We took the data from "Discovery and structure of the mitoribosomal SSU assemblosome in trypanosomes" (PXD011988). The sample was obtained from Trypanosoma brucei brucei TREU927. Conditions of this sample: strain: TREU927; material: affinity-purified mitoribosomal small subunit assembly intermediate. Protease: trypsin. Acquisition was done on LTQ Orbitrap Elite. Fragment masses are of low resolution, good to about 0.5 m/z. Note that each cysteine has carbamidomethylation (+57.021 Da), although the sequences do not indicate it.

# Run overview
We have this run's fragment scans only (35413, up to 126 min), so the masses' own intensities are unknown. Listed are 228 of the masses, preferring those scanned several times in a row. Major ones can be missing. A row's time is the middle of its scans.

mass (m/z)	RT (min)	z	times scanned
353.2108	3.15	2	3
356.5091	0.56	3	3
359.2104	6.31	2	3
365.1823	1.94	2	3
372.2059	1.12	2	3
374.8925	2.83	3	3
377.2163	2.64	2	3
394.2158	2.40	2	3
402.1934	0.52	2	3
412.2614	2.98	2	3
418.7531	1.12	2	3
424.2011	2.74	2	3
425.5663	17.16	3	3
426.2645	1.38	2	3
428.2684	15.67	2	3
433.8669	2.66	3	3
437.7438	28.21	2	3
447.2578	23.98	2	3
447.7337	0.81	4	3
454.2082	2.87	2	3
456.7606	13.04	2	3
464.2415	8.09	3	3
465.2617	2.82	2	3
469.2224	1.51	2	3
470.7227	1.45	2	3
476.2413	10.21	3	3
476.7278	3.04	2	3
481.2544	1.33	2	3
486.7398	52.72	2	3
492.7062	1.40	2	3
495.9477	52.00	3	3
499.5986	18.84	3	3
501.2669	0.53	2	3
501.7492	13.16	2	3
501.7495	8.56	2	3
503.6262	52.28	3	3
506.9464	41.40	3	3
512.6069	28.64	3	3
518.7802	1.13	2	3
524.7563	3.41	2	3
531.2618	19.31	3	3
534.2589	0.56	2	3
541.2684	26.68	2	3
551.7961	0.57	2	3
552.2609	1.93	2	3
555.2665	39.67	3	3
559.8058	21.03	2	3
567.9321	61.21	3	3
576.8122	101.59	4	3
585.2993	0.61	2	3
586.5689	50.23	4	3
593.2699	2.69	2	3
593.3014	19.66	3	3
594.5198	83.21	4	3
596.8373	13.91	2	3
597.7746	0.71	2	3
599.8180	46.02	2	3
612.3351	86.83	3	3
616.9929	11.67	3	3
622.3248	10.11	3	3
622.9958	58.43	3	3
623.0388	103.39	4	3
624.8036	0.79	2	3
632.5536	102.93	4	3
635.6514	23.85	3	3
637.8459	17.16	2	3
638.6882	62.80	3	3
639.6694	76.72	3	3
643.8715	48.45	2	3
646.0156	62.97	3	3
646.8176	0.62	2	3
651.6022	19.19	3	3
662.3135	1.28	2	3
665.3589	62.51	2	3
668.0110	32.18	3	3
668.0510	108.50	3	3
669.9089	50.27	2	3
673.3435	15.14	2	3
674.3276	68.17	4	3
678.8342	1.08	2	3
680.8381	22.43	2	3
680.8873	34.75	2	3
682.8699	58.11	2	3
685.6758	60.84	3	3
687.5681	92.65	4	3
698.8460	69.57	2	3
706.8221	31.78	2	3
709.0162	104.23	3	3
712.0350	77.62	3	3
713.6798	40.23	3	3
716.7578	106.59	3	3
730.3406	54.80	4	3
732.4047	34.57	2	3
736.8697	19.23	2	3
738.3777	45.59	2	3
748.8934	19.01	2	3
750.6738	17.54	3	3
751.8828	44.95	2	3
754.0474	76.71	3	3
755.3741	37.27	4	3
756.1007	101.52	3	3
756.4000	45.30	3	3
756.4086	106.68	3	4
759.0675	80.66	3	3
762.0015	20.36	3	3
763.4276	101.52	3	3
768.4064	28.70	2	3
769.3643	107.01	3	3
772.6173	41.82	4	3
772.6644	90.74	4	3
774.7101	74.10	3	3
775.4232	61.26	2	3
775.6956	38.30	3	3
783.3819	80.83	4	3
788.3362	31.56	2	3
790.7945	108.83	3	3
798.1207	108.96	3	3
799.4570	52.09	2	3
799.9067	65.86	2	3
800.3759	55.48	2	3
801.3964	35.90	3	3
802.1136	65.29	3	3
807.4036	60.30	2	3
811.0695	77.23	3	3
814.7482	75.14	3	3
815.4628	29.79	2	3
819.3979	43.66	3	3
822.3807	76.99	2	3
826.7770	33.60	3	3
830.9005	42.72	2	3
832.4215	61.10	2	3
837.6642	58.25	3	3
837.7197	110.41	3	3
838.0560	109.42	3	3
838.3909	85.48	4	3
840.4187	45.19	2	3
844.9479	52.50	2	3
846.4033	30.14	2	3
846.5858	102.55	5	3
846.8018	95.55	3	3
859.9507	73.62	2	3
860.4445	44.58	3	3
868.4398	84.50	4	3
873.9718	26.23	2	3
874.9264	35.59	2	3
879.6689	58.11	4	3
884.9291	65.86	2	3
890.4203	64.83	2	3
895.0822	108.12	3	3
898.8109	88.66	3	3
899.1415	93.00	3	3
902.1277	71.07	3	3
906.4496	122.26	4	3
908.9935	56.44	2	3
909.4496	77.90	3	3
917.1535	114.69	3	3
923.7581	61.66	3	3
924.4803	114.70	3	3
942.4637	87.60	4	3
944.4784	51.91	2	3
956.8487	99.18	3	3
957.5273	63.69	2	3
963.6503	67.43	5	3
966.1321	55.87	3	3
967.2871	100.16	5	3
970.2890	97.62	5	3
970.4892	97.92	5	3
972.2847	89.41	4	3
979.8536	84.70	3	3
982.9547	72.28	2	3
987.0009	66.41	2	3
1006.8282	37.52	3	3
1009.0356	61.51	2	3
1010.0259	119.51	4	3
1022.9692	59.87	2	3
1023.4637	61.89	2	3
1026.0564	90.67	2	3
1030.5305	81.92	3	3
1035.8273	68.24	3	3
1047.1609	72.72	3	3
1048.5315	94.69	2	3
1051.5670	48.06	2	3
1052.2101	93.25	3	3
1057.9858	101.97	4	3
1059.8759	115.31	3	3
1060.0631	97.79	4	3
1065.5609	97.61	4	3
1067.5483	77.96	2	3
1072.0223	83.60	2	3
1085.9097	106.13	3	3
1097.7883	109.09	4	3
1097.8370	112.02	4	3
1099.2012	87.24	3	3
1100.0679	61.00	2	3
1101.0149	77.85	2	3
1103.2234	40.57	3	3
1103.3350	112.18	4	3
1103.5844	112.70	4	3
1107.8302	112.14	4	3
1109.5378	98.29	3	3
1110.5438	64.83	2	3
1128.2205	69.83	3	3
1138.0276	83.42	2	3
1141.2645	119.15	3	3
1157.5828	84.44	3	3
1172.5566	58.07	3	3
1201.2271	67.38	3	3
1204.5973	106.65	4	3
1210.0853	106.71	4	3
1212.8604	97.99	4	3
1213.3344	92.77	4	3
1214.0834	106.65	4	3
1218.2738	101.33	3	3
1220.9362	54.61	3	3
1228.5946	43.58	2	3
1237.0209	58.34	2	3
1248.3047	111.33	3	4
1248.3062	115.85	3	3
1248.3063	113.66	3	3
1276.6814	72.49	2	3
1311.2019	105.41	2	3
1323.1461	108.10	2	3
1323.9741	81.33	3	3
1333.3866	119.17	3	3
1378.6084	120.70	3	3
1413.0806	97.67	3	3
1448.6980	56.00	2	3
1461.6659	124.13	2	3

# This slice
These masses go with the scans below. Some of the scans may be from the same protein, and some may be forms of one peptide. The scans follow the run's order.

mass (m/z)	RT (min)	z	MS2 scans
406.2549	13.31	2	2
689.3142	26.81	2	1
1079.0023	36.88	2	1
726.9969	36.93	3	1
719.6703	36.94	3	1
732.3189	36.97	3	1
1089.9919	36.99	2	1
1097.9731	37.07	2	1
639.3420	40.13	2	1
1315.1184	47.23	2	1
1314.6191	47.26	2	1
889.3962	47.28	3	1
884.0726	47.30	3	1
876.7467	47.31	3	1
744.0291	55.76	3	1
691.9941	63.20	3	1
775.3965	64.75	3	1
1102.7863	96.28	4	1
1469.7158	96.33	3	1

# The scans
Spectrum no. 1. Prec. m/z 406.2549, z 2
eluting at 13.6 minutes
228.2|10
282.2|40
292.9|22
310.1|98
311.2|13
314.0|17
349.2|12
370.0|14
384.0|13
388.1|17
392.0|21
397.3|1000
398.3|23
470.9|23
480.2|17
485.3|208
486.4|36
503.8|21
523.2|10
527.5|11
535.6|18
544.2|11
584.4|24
Top hit: QVVPQLK [45%]
Assignments: {"y(4)": 485.3, "y(5)": 584.4, "y(5)^2+": 292.9, "b(3)-17": 310.1, "parent-18^2+": 397.3, "y(4) iso1": 486.4}

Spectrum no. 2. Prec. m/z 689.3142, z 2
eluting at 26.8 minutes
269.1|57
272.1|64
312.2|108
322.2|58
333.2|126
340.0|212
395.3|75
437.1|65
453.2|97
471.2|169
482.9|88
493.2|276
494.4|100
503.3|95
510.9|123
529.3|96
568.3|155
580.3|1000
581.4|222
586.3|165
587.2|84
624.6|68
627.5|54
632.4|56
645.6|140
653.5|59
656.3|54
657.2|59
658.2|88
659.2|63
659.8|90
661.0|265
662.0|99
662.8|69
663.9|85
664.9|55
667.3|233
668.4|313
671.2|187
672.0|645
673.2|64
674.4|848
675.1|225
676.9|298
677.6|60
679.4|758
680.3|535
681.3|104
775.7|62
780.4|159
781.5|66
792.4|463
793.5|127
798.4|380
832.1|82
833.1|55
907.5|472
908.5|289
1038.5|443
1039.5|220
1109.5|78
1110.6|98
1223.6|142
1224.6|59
Top hit: GPGGAMDLVSCGTR [99%]
Assignments: {"y(3)": 333.2, "y(4)": 493.2, "y(5)": 580.3, "y(6)": 679.4, "y(7)": 792.4, "y(8)": 907.5, "y(9)": 1038.5, "y(10)": 1109.5, "y(12)": 1223.6, "y(13)^2+": 661.0, "b(4)": 269.1, "b(5)": 340.0, "b(6)": 471.2, "b(7)": 586.3, "b(9)": 798.4, "y(9)-18^2+": 510.9, "b(5)-18": 322.2, "b(6)-18": 453.2, "b(7)-18": 568.3, "b(9)-18": 780.4, "a(5)": 312.2, "y(5) iso1": 581.4, "b(7) iso1": 587.2, "b(9)-18 iso1": 781.5, "y(7) iso1": 793.5, "y(8) iso1": 908.5, "y(9) iso1": 1039.5, "y(12) iso1": 1224.6}

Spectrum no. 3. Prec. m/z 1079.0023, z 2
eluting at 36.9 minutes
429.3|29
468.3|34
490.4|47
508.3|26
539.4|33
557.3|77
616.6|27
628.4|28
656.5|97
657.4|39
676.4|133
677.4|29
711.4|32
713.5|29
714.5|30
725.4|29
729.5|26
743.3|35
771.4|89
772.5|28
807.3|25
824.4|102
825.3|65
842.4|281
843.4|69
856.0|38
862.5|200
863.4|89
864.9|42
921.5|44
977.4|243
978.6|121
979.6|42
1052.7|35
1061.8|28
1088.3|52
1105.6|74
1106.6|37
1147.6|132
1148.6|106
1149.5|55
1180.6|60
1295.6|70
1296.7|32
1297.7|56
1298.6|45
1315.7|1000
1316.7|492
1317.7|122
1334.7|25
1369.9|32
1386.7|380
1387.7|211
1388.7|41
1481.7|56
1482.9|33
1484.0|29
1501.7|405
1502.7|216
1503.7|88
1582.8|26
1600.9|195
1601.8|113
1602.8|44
Top hit: AEDLQVDAPLQDGEGEDTVR [99%]
Assignments: {"y(4)": 490.4, "y(6)": 676.4, "y(8)": 862.5, "y(9)": 977.4, "y(10)": 1105.6, "y(12)": 1315.7, "y(13)": 1386.7, "y(14)": 1501.7, "y(15)": 1600.9, "b(4)": 429.3, "b(5)": 557.3, "b(6)": 656.5, "b(7)": 771.4, "b(8)": 842.4, "b(10)": 1052.7, "b(11)": 1180.6, "b(12)": 1295.6, "b(14)": 1481.7, "y(12)-18": 1297.7, "y(15)-18": 1582.8, "b(5)-18": 539.4, "b(8)-18": 824.4, "b(13)-18": 1334.7, "a(6)": 628.4, "b(6) iso1": 657.4, "y(6) iso1": 677.4, "b(7) iso1": 772.5, "b(8)-18 iso1": 825.3, "b(8) iso1": 843.4, "y(8) iso1": 863.4, "y(9) iso1": 978.6, "y(10) iso1": 1106.6, "b(12) iso1": 1296.7, "y(12) iso1": 1316.7, "y(13) iso1": 1387.7, "y(14) iso1": 1502.7, "y(15) iso1": 1601.8}

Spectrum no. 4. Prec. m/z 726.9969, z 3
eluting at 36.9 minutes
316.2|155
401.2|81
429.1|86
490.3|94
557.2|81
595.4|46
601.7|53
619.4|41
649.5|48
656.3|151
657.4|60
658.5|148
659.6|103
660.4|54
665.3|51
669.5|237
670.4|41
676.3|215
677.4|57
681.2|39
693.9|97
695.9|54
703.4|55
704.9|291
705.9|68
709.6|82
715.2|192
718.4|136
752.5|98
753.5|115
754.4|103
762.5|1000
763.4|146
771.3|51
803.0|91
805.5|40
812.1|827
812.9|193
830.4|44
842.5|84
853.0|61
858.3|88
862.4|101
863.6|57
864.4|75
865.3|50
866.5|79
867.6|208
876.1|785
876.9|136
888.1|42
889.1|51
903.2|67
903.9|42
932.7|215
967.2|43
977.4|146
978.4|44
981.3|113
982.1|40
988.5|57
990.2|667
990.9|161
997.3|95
Top hit: none found

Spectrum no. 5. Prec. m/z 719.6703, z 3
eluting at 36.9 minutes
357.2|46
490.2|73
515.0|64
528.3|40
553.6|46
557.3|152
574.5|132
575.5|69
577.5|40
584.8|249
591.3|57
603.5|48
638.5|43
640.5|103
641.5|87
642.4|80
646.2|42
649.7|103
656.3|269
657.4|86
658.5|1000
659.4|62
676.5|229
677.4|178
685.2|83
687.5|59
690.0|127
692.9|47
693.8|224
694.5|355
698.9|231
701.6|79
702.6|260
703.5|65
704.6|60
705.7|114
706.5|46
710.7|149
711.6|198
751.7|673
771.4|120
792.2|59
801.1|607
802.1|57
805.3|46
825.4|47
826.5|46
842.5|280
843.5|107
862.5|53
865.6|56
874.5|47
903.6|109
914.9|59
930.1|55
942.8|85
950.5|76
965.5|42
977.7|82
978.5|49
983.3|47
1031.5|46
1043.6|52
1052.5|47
The same neutral mass as scan 3, at another charge and at about the same time. The peaks in common include that scan's b(6), b(7), b(8), b(10), y(4), y(6), y(8) and y(9).
Top hit: AEDLQVDAPLQDGEGEDTVR [99%]
Assignments: {"y(4)": 490.2, "y(6)": 676.5, "y(7)": 805.3, "y(8)": 862.5, "y(9)": 977.7, "y(12)^2+": 658.5, "y(13)^2+": 693.8, "y(14)^2+": 751.7, "y(15)^2+": 801.1, "y(19)^2+": 1043.6, "b(5)": 557.3, "b(6)": 656.3, "b(7)": 771.4, "b(8)": 842.5, "b(10)": 1052.5, "b(18)^2+": 942.8, "y(3)-18": 357.2, "b(6) iso1": 657.4, "b(8) iso1": 843.5, "y(9) iso1": 978.5}

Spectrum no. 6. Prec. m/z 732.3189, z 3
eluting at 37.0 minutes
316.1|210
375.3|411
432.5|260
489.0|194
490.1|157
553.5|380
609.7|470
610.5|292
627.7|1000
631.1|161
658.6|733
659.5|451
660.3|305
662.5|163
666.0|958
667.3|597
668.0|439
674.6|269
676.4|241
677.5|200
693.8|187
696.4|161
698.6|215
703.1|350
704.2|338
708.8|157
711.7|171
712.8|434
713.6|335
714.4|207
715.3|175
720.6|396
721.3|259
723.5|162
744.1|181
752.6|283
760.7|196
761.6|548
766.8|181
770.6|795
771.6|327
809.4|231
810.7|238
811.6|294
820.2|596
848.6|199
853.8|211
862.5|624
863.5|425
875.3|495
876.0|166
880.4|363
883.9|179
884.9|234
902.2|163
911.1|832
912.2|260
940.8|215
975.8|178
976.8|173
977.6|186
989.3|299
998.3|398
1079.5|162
Compared with scan 3, the neutral mass is about 37.94 Da heavier. The peaks in common include that scan's y(6) and y(8). Moved by the same mass: that scan's b(7) to 809.4, b(8) to 880.4.
Top hit: AEDLQVDAPLQDGEGEDTVR plus a calcium ion in place of two protons (+37.947 Da), site not determined [90%]
Assignments: {"y(3)": 375.3, "y(6)": 676.4, "y(8)": 862.5, "y(10)^2+": 553.5, "y(12)^2+": 658.6, "y(13)^2+": 693.8, "y(14)^2+": 770.6, "y(15)^2+": 820.2, "y(16)^2+": 883.9, "y(17)^2+": 940.8, "y(18)^2+": 998.3, "b(3)": 316.1, "b(7)": 809.4, "b(8)": 880.4, "b(12)^2+": 667.3, "b(14)^2+": 760.7, "b(17)^2+": 911.1, "b(17)-18^2+": 902.2, "y(11)^2+ or b(11)^2+": 609.7, "y(9) or b(9)": 977.6, "y(8) iso1": 863.5}

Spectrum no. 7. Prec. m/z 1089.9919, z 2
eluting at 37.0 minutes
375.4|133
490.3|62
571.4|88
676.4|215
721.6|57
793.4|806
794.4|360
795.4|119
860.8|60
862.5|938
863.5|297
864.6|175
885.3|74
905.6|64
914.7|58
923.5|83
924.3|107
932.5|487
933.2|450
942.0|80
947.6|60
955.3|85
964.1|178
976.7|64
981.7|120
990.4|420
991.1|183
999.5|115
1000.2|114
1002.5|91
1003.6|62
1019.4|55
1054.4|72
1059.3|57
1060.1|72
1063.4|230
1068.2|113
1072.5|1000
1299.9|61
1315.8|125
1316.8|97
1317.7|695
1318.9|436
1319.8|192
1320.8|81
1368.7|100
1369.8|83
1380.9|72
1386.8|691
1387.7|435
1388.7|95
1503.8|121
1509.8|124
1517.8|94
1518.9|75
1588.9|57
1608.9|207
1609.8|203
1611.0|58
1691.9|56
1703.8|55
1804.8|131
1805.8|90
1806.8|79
Top hit: none found

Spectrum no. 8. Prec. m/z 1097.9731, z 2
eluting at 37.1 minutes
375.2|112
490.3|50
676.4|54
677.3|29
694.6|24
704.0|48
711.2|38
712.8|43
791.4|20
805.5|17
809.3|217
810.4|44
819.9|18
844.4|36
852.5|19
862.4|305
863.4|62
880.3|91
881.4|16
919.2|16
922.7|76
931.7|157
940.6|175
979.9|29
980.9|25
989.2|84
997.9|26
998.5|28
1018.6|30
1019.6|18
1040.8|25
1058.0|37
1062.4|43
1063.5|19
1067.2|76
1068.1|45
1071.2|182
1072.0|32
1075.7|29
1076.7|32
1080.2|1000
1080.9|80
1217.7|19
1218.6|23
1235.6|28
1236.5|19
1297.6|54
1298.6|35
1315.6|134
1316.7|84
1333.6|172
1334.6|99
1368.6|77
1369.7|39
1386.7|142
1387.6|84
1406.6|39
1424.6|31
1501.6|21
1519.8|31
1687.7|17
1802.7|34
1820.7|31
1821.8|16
Same neutral mass as scan 6, at another charge and at about the same time. Shared peaks include that scan's b(7), b(8), y(3), y(6), y(8), y(17)^2+ and y(18)^2+.
Top hit: AEDLQVDAPLQDGEGEDTVR plus a calcium ion in place of two protons (+37.947 Da), site not determined [90%]
Assignments: {"y(3)": 375.2, "y(4)": 490.3, "y(6)": 676.4, "y(8)": 862.4, "y(12)": 1315.6, "y(13)": 1386.7, "y(17)^2+": 940.6, "y(18)^2+": 997.9, "b(7)": 809.3, "b(8)": 880.3, "b(12)": 1333.6, "b(14)": 1519.8, "b(17)": 1820.7, "y(8)-18": 844.4, "y(12)-18": 1297.6, "y(13)-18": 1368.6, "y(17)-18^2+": 931.7, "y(18)-18^2+": 989.2, "b(14)-18": 1501.6, "b(16)-18": 1687.7, "b(17)-18": 1802.7, "y(6) iso1": 677.3, "b(7) iso1": 810.4, "b(8) iso1": 881.4, "y(12) iso1": 1316.7, "b(12) iso1": 1334.6, "y(13) iso1": 1387.6, "b(17) iso1": 1821.8}

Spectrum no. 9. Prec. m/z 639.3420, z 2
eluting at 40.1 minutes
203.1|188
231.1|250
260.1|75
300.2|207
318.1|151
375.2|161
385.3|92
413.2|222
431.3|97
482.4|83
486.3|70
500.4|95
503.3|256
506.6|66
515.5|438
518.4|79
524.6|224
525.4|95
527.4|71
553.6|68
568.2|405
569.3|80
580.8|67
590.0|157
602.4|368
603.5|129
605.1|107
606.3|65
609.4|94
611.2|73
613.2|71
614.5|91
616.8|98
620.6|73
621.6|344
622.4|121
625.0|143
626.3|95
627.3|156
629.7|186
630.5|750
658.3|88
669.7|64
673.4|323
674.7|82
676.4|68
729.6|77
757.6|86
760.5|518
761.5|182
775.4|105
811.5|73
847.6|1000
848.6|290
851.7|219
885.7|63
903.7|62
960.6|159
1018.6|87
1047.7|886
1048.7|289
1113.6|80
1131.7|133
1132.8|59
Top hit: VMSLSSAVQDIK [99%]
Assignments: {"y(2)": 260.1, "y(3)": 375.2, "y(4)": 503.3, "y(5)": 602.4, "y(6)": 673.4, "y(7)": 760.5, "y(8)": 847.6, "y(9)": 960.6, "y(10)": 1047.7, "y(10)^2+": 524.6, "y(11)^2+": 590.0, "b(2)": 231.1, "b(3)": 318.1, "b(4)": 431.3, "b(5)": 518.4, "b(7)": 676.4, "b(8)": 775.4, "b(9)": 903.7, "b(10)": 1018.6, "b(11)": 1131.7, "y(4)-17": 486.3, "y(10)-18^2+": 515.5, "b(3)-18": 300.2, "b(4)-18": 413.2, "b(5)-18": 500.4, "b(7)-18": 658.3, "b(11)-18": 1113.6, "a(2)": 203.1, "parent-18^2+": 630.5, "y(5) iso1": 603.5, "y(7) iso1": 761.5, "y(8) iso1": 848.6, "y(10) iso1": 1048.7, "b(11) iso1": 1132.8}

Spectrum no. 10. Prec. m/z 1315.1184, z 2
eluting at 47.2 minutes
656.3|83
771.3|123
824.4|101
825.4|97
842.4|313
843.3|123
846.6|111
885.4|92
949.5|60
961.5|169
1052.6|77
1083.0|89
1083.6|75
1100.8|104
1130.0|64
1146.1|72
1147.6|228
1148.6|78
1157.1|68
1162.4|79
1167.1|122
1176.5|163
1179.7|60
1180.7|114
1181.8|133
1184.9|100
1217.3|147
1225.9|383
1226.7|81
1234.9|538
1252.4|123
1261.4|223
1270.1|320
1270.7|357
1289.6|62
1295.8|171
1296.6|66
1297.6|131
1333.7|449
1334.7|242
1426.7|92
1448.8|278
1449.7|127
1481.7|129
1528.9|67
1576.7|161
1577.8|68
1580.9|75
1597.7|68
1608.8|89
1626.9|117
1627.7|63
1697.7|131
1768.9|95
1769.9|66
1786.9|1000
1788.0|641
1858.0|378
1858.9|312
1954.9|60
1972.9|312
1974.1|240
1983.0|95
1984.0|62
Top hit: AEDLQVDAPLQDGEGEDTVRETVAA selected as M+1 [99%]
Assignments: {"y(8)": 846.6, "y(9)": 961.5, "y(11)": 1147.6, "y(13)": 1333.7, "y(14)": 1448.8, "y(15)": 1576.7, "y(17)": 1786.9, "y(18)": 1858.0, "y(19)": 1972.9, "y(21)^2+": 1100.8, "y(22)^2+": 1157.1, "b(6)": 656.3, "b(7)": 771.3, "b(8)": 842.4, "b(10)": 1052.6, "b(11)": 1180.7, "b(12)": 1295.8, "b(14)": 1481.7, "b(19)": 1983.0, "b(23)^2+": 1234.9, "y(17)-18": 1768.9, "b(8)-18": 824.4, "b(24)^2+ or y(24)-18^2+": 1270.1, "b(8) iso1": 843.3, "y(11) iso1": 1148.6, "y(14) iso1": 1449.7, "y(15) iso1": 1577.8, "y(17) iso1": 1788.0, "y(18) iso1": 1858.9, "y(19) iso1": 1974.1, "b(19) iso1": 1984.0}

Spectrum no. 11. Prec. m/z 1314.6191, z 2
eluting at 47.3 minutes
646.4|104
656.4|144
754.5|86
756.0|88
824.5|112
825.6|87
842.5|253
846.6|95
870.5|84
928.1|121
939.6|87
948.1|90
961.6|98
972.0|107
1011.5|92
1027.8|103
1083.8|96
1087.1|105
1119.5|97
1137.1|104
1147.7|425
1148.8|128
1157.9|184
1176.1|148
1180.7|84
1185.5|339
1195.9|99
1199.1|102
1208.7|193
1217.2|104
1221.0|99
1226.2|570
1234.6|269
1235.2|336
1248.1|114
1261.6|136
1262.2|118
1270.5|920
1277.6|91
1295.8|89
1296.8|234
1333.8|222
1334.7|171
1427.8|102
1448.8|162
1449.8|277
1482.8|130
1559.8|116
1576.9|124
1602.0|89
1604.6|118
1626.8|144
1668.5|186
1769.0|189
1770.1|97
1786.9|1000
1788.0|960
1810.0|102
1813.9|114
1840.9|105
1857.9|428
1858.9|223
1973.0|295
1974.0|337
Against scan 3, this peptide measures about 471.23 Da heavier. The peaks in common include that scan's b(6), b(8), b(11) and b(12). Moved by the same mass: scan 3's y(4) to 961.6 (y(9) here), y(6) to 1147.7 (y(11) here), y(8) to 1333.8 (y(13) here), y(9) to 1448.8 (y(14) here), y(10) to 1576.9 (y(15) here).
Top hit: AEDLQVDAPLQDGEGEDTVRETVAA [99%]
Assignments: {"y(6)": 646.4, "y(8)": 846.6, "y(9)": 961.6, "y(11)": 1147.7, "y(13)": 1333.8, "y(14)": 1448.8, "y(15)": 1576.9, "y(17)": 1786.9, "y(18)": 1857.9, "y(19)": 1973.0, "b(6)": 656.4, "b(8)": 842.5, "b(9)": 939.6, "b(11)": 1180.7, "b(12)": 1295.8, "b(22)^2+": 1185.5, "b(23)^2+": 1234.6, "y(15)-17": 1559.8, "y(18)-17": 1840.9, "b(7)-17": 754.5, "b(8)-18": 824.5, "b(12)-18": 1277.6, "b(24)^2+ or y(24)-18^2+": 1270.5, "y(11) iso1": 1148.8, "y(17) iso1": 1788.0, "y(18) iso1": 1858.9, "y(19) iso1": 1974.0}

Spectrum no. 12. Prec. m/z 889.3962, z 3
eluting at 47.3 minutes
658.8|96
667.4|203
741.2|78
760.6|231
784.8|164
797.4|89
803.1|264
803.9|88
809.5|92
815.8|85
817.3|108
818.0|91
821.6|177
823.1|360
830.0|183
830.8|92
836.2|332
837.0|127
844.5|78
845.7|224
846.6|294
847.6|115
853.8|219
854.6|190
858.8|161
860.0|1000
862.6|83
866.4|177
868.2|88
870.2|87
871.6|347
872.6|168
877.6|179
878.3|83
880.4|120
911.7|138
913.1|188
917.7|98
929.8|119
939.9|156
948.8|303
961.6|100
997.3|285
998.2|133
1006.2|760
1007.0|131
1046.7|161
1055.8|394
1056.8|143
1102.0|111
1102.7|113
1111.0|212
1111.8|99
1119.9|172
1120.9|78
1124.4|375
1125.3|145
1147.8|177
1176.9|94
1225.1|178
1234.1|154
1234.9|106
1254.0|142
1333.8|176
Top hit: AEDLQVDAPLQDGEGEDTVRETVAA, carrying a calcium ion in place of two protons (+37.947 Da) at an undetermined site [40%]
Assignments: {"y(8)": 846.6, "y(11)": 1147.8, "y(16)^2+": 845.7, "y(18)^2+": 929.8, "y(19)^2+": 1006.2, "y(20)^2+": 1055.8, "y(21)^2+": 1119.9, "b(7)": 809.5, "b(8)": 880.4, "b(14)^2+": 760.6, "b(16)^2+": 853.8, "b(23)^2+": 1254.0, "b(16)-18^2+": 844.5, "y(13)^2+ or b(12)^2+": 667.4, "y(9) or b(18)^2+": 961.6, "y(13) or b(12)": 1333.8, "y(8) iso1": 847.6}

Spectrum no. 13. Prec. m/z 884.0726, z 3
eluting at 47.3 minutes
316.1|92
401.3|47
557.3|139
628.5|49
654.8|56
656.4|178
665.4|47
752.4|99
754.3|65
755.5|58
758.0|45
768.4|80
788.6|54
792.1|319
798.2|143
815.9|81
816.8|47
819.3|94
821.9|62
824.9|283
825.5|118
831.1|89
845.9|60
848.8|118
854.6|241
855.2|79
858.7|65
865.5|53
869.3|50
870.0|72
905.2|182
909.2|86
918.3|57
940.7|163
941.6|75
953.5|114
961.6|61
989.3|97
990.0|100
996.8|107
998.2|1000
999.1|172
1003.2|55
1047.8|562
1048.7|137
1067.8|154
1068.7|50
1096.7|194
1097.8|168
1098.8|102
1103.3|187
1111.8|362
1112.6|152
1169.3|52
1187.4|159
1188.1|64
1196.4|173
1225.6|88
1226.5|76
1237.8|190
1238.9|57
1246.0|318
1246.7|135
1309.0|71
Top hit: none found

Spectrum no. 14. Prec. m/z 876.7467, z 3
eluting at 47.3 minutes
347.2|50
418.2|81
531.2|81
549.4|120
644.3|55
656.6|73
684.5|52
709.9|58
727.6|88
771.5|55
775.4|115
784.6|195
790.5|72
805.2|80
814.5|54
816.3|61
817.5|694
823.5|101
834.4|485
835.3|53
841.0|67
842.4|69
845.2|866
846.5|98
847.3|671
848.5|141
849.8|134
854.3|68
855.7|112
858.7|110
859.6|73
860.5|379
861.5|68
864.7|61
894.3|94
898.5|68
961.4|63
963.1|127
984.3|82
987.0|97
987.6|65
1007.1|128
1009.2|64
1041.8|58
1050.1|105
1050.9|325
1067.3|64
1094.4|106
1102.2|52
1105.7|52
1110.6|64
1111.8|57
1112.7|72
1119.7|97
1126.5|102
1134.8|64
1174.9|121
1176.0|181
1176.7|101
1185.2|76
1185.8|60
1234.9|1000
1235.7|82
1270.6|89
The same neutral mass as scan 11, at another charge and at about the same time. Recurring here: scan 11's b(8), b(22)^2+, b(23)^2+, y(8) and y(9).
Top hit: AEDLQVDAPLQDGEGEDTVRETVAA [90%]
Assignments: {"y(8)": 846.5, "y(9)": 961.4, "y(16)^2+": 845.2, "y(17)^2+": 894.3, "y(19)^2+": 987.0, "b(7)": 771.5, "b(8)": 842.4, "b(16)^2+": 834.4, "b(21)^2+": 1134.8, "b(22)^2+": 1185.2, "b(23)^2+": 1234.9, "b(22)-18^2+": 1176.0}

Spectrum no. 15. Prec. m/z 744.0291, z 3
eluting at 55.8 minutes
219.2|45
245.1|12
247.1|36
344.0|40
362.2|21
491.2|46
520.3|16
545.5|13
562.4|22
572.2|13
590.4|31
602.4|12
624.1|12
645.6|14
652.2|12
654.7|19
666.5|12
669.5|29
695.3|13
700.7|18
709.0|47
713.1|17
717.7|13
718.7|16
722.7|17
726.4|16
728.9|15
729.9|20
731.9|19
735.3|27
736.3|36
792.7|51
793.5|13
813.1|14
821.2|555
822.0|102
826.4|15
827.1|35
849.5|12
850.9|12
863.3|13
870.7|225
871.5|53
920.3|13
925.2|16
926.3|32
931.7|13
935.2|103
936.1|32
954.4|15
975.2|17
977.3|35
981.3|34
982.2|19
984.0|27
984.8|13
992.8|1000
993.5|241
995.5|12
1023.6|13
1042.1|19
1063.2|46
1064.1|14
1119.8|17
Top hit: FVDEVGDMYETNIDSVLKR [99%]
Assignments: {"y(11)^2+": 669.5, "y(13)^2+": 792.7, "y(14)^2+": 821.2, "y(15)^2+": 870.7, "y(16)^2+": 935.2, "y(17)^2+": 992.8, "b(2)": 247.1, "b(3)": 362.2, "b(4)": 491.2, "b(5)": 590.4, "b(3)-18": 344.0, "a(2)": 219.2}

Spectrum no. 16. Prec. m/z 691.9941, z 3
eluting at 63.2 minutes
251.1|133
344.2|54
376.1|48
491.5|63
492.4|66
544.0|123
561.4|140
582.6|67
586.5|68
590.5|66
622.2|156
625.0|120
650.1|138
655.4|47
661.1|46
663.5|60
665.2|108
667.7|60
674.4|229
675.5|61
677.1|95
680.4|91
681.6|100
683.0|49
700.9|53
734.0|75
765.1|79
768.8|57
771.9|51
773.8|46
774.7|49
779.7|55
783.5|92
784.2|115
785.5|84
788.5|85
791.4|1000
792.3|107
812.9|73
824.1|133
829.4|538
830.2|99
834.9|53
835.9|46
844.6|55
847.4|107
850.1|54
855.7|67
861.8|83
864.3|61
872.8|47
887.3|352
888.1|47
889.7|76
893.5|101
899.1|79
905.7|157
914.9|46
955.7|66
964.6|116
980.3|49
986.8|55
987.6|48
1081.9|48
Top hit: FVDEVGDMYETNIDSVLK [90%]
Assignments: {"y(5)": 561.4, "y(6)": 674.4, "y(7)": 788.5, "y(8)": 889.7, "b(5)": 590.5, "b(8)": 893.5, "b(12)^2+": 700.9, "y(14)-18^2+": 783.5, "b(3)-18": 344.2, "y(6) iso1": 675.5}

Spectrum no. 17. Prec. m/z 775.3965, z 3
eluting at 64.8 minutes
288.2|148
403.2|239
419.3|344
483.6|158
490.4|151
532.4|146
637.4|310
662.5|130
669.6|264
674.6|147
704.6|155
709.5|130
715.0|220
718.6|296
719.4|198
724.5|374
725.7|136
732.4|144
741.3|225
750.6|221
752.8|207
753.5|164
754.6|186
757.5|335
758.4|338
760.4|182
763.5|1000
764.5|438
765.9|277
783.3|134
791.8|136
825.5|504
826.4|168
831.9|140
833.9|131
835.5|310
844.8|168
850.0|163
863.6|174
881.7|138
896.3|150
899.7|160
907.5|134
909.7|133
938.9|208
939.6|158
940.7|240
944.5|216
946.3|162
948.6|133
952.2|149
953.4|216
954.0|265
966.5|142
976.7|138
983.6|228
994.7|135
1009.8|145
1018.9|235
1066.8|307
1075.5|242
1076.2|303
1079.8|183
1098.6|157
Top hit: QTISHLAGSALFDSATSFAMIR [99%]
Assignments: {"y(2)": 288.2, "y(3)": 419.3, "y(4)": 490.4, "y(5)": 637.4, "y(6)": 724.5, "y(7)": 825.5, "y(9)": 983.6, "y(10)": 1098.6, "b(14)^2+": 715.0, "b(15)^2+": 750.6, "b(17)^2+": 844.8, "b(21)^2+": 1075.5, "b(17)-18^2+": 835.5, "b(21)-18^2+": 1066.8, "b(13)-18^2+ or b(6)-18": 662.5, "b(10) or y(9)-17": 966.5, "y(7) iso1": 826.4}

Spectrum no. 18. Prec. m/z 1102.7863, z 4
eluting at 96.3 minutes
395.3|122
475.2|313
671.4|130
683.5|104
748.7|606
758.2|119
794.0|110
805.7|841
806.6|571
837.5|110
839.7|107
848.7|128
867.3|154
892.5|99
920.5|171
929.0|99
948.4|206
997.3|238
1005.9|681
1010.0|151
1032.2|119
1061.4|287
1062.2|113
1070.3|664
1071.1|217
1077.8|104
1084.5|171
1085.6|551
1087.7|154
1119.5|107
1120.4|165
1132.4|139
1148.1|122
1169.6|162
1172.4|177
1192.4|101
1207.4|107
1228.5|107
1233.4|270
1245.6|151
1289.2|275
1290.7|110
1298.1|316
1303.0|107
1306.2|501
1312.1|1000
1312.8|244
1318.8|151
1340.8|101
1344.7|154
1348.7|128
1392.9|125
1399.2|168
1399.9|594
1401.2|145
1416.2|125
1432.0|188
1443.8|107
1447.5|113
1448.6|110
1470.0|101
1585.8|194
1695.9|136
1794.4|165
Top hit: NFNVPVGQCGQTVIAEVENLVEN[Deamidated]GDIDPDEVHLPGVYVDR [70%]; else NFNVPVGQCGQTVIAEVENLVENGDIDPDEVHLPGVYVDR selected as M+1 [20%]
A deamidated peptide is hard to tell from a heavier isotope of the unmodified one.
Assignments under the best match: {"y(7)": 805.7, "y(13)^2+": 748.7, "y(18)^2+": 1005.9, "y(20)^2+": 1120.4, "y(23)^2+": 1298.1, "y(29)^3+": 1070.3, "y(36)^3+": 1312.1, "b(4)": 475.2, "b(6)": 671.4, "b(15)": 1585.8, "b(20)^2+": 1085.6, "b(26)^2+": 1399.9, "y(23)-18^2+": 1289.2}

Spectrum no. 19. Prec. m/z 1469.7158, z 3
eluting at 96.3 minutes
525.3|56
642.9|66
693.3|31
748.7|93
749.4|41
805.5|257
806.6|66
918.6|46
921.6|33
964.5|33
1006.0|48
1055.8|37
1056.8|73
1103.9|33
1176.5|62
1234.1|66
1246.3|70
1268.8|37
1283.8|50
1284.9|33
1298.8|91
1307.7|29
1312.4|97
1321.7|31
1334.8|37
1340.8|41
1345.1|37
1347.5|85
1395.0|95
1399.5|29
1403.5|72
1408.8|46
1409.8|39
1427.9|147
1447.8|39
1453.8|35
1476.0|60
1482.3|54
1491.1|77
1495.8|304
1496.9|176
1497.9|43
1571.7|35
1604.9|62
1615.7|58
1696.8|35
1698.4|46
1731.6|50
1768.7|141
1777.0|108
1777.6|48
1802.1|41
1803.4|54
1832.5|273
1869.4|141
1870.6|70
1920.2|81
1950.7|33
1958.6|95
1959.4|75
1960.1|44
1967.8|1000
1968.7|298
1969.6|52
Top hit: NFNVPVGQCGQTVIAEVENLVENGDIDPDEVHLPGVYVDR [60%]
Assignments: {"y(7)": 805.5, "y(8)": 918.6, "y(11)": 1283.8, "y(13)": 1495.8, "y(13)^2+": 748.7, "y(24)^2+": 1347.5, "b(33)^2+": 1802.1, "y(7) iso1": 806.6, "y(11) iso1": 1284.9, "y(13) iso1": 1496.9}

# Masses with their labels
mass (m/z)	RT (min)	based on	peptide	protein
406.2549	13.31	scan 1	QVVPQLK (only a guess)	Uncharacterized protein (Q586Y7), if the peptide is right
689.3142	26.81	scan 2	GPGGAMDLVSCGTR	Succinyl-CoA:3-ketoacid-coenzyme A transferase (Q386P1)
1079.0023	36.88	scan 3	AEDLQVDAPLQDGEGEDTVR	Uncharacterized protein (Q586Y7)
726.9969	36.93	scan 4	unknown	-
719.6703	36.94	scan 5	AEDLQVDAPLQDGEGEDTVR	Uncharacterized protein (Q586Y7)
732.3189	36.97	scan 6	AEDLQVDAPLQDGEGEDTVR with a calcium ion in place of two protons (+37.947 Da) (unlocalised)	Uncharacterized protein (Q586Y7)
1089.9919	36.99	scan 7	unknown	-
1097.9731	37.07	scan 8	AEDLQVDAPLQDGEGEDTVR plus a calcium ion in place of two protons (+37.947 Da), site not determined	Uncharacterized protein (Q586Y7)
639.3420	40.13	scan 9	VMSLSSAVQDIK	Succinyl-CoA:3-ketoacid-coenzyme A transferase (Q386P1)
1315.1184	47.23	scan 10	AEDLQVDAPLQDGEGEDTVRETVAA selected as M+1	Uncharacterized protein (Q586Y7)
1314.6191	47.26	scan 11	AEDLQVDAPLQDGEGEDTVRETVAA	Uncharacterized protein (Q586Y7)
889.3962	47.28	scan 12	AEDLQVDAPLQDGEGEDTVRETVAA and a calcium ion in place of two protons (+37.947 Da), position not fixed by the fragments (only a guess)	Uncharacterized protein (Q586Y7), if the peptide is right
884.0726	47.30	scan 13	unknown	-
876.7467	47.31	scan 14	AEDLQVDAPLQDGEGEDTVRETVAA	Uncharacterized protein (Q586Y7)
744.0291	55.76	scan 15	FVDEVGDMYETNIDSVLKR	Uncharacterized protein (Q586Y7)
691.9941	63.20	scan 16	FVDEVGDMYETNIDSVLK	Uncharacterized protein (Q586Y7)
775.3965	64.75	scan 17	QTISHLAGSALFDSATSFAMIR	Succinyl-CoA:3-ketoacid-coenzyme A transferase (Q386P1)
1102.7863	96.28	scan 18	NFNVPVGQCGQTVIAEVENLVEN[Deamidated]GDIDPDEVHLPGVYVDR (uncertain)	Succinyl-CoA:3-ketoacid-coenzyme A transferase (Q386P1)
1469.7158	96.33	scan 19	NFNVPVGQCGQTVIAEVENLVENGDIDPDEVHLPGVYVDR (uncertain)	Succinyl-CoA:3-ketoacid-coenzyme A transferase (Q386P1), if the peptide is right

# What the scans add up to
- Scans 2, 9, 17 and 18: 4 peptides of Succinyl-CoA:3-ketoacid-coenzyme A transferase (Tb11.02.0290, Q386P1). These scans cover residues 15-26, 201-240, 344-365 and 397-410 of its 493 residues. Scan 19 may belong here too.
- Scans 3, 5, 6, 8, 10, 11, 14, 15 and 16: 4 peptides of Uncharacterized protein (Tb06.26G9.1150, Q586Y7). These scans cover residues 388-406 and 420-444 of its 444 residues. Scans 1 and 12 may belong here too.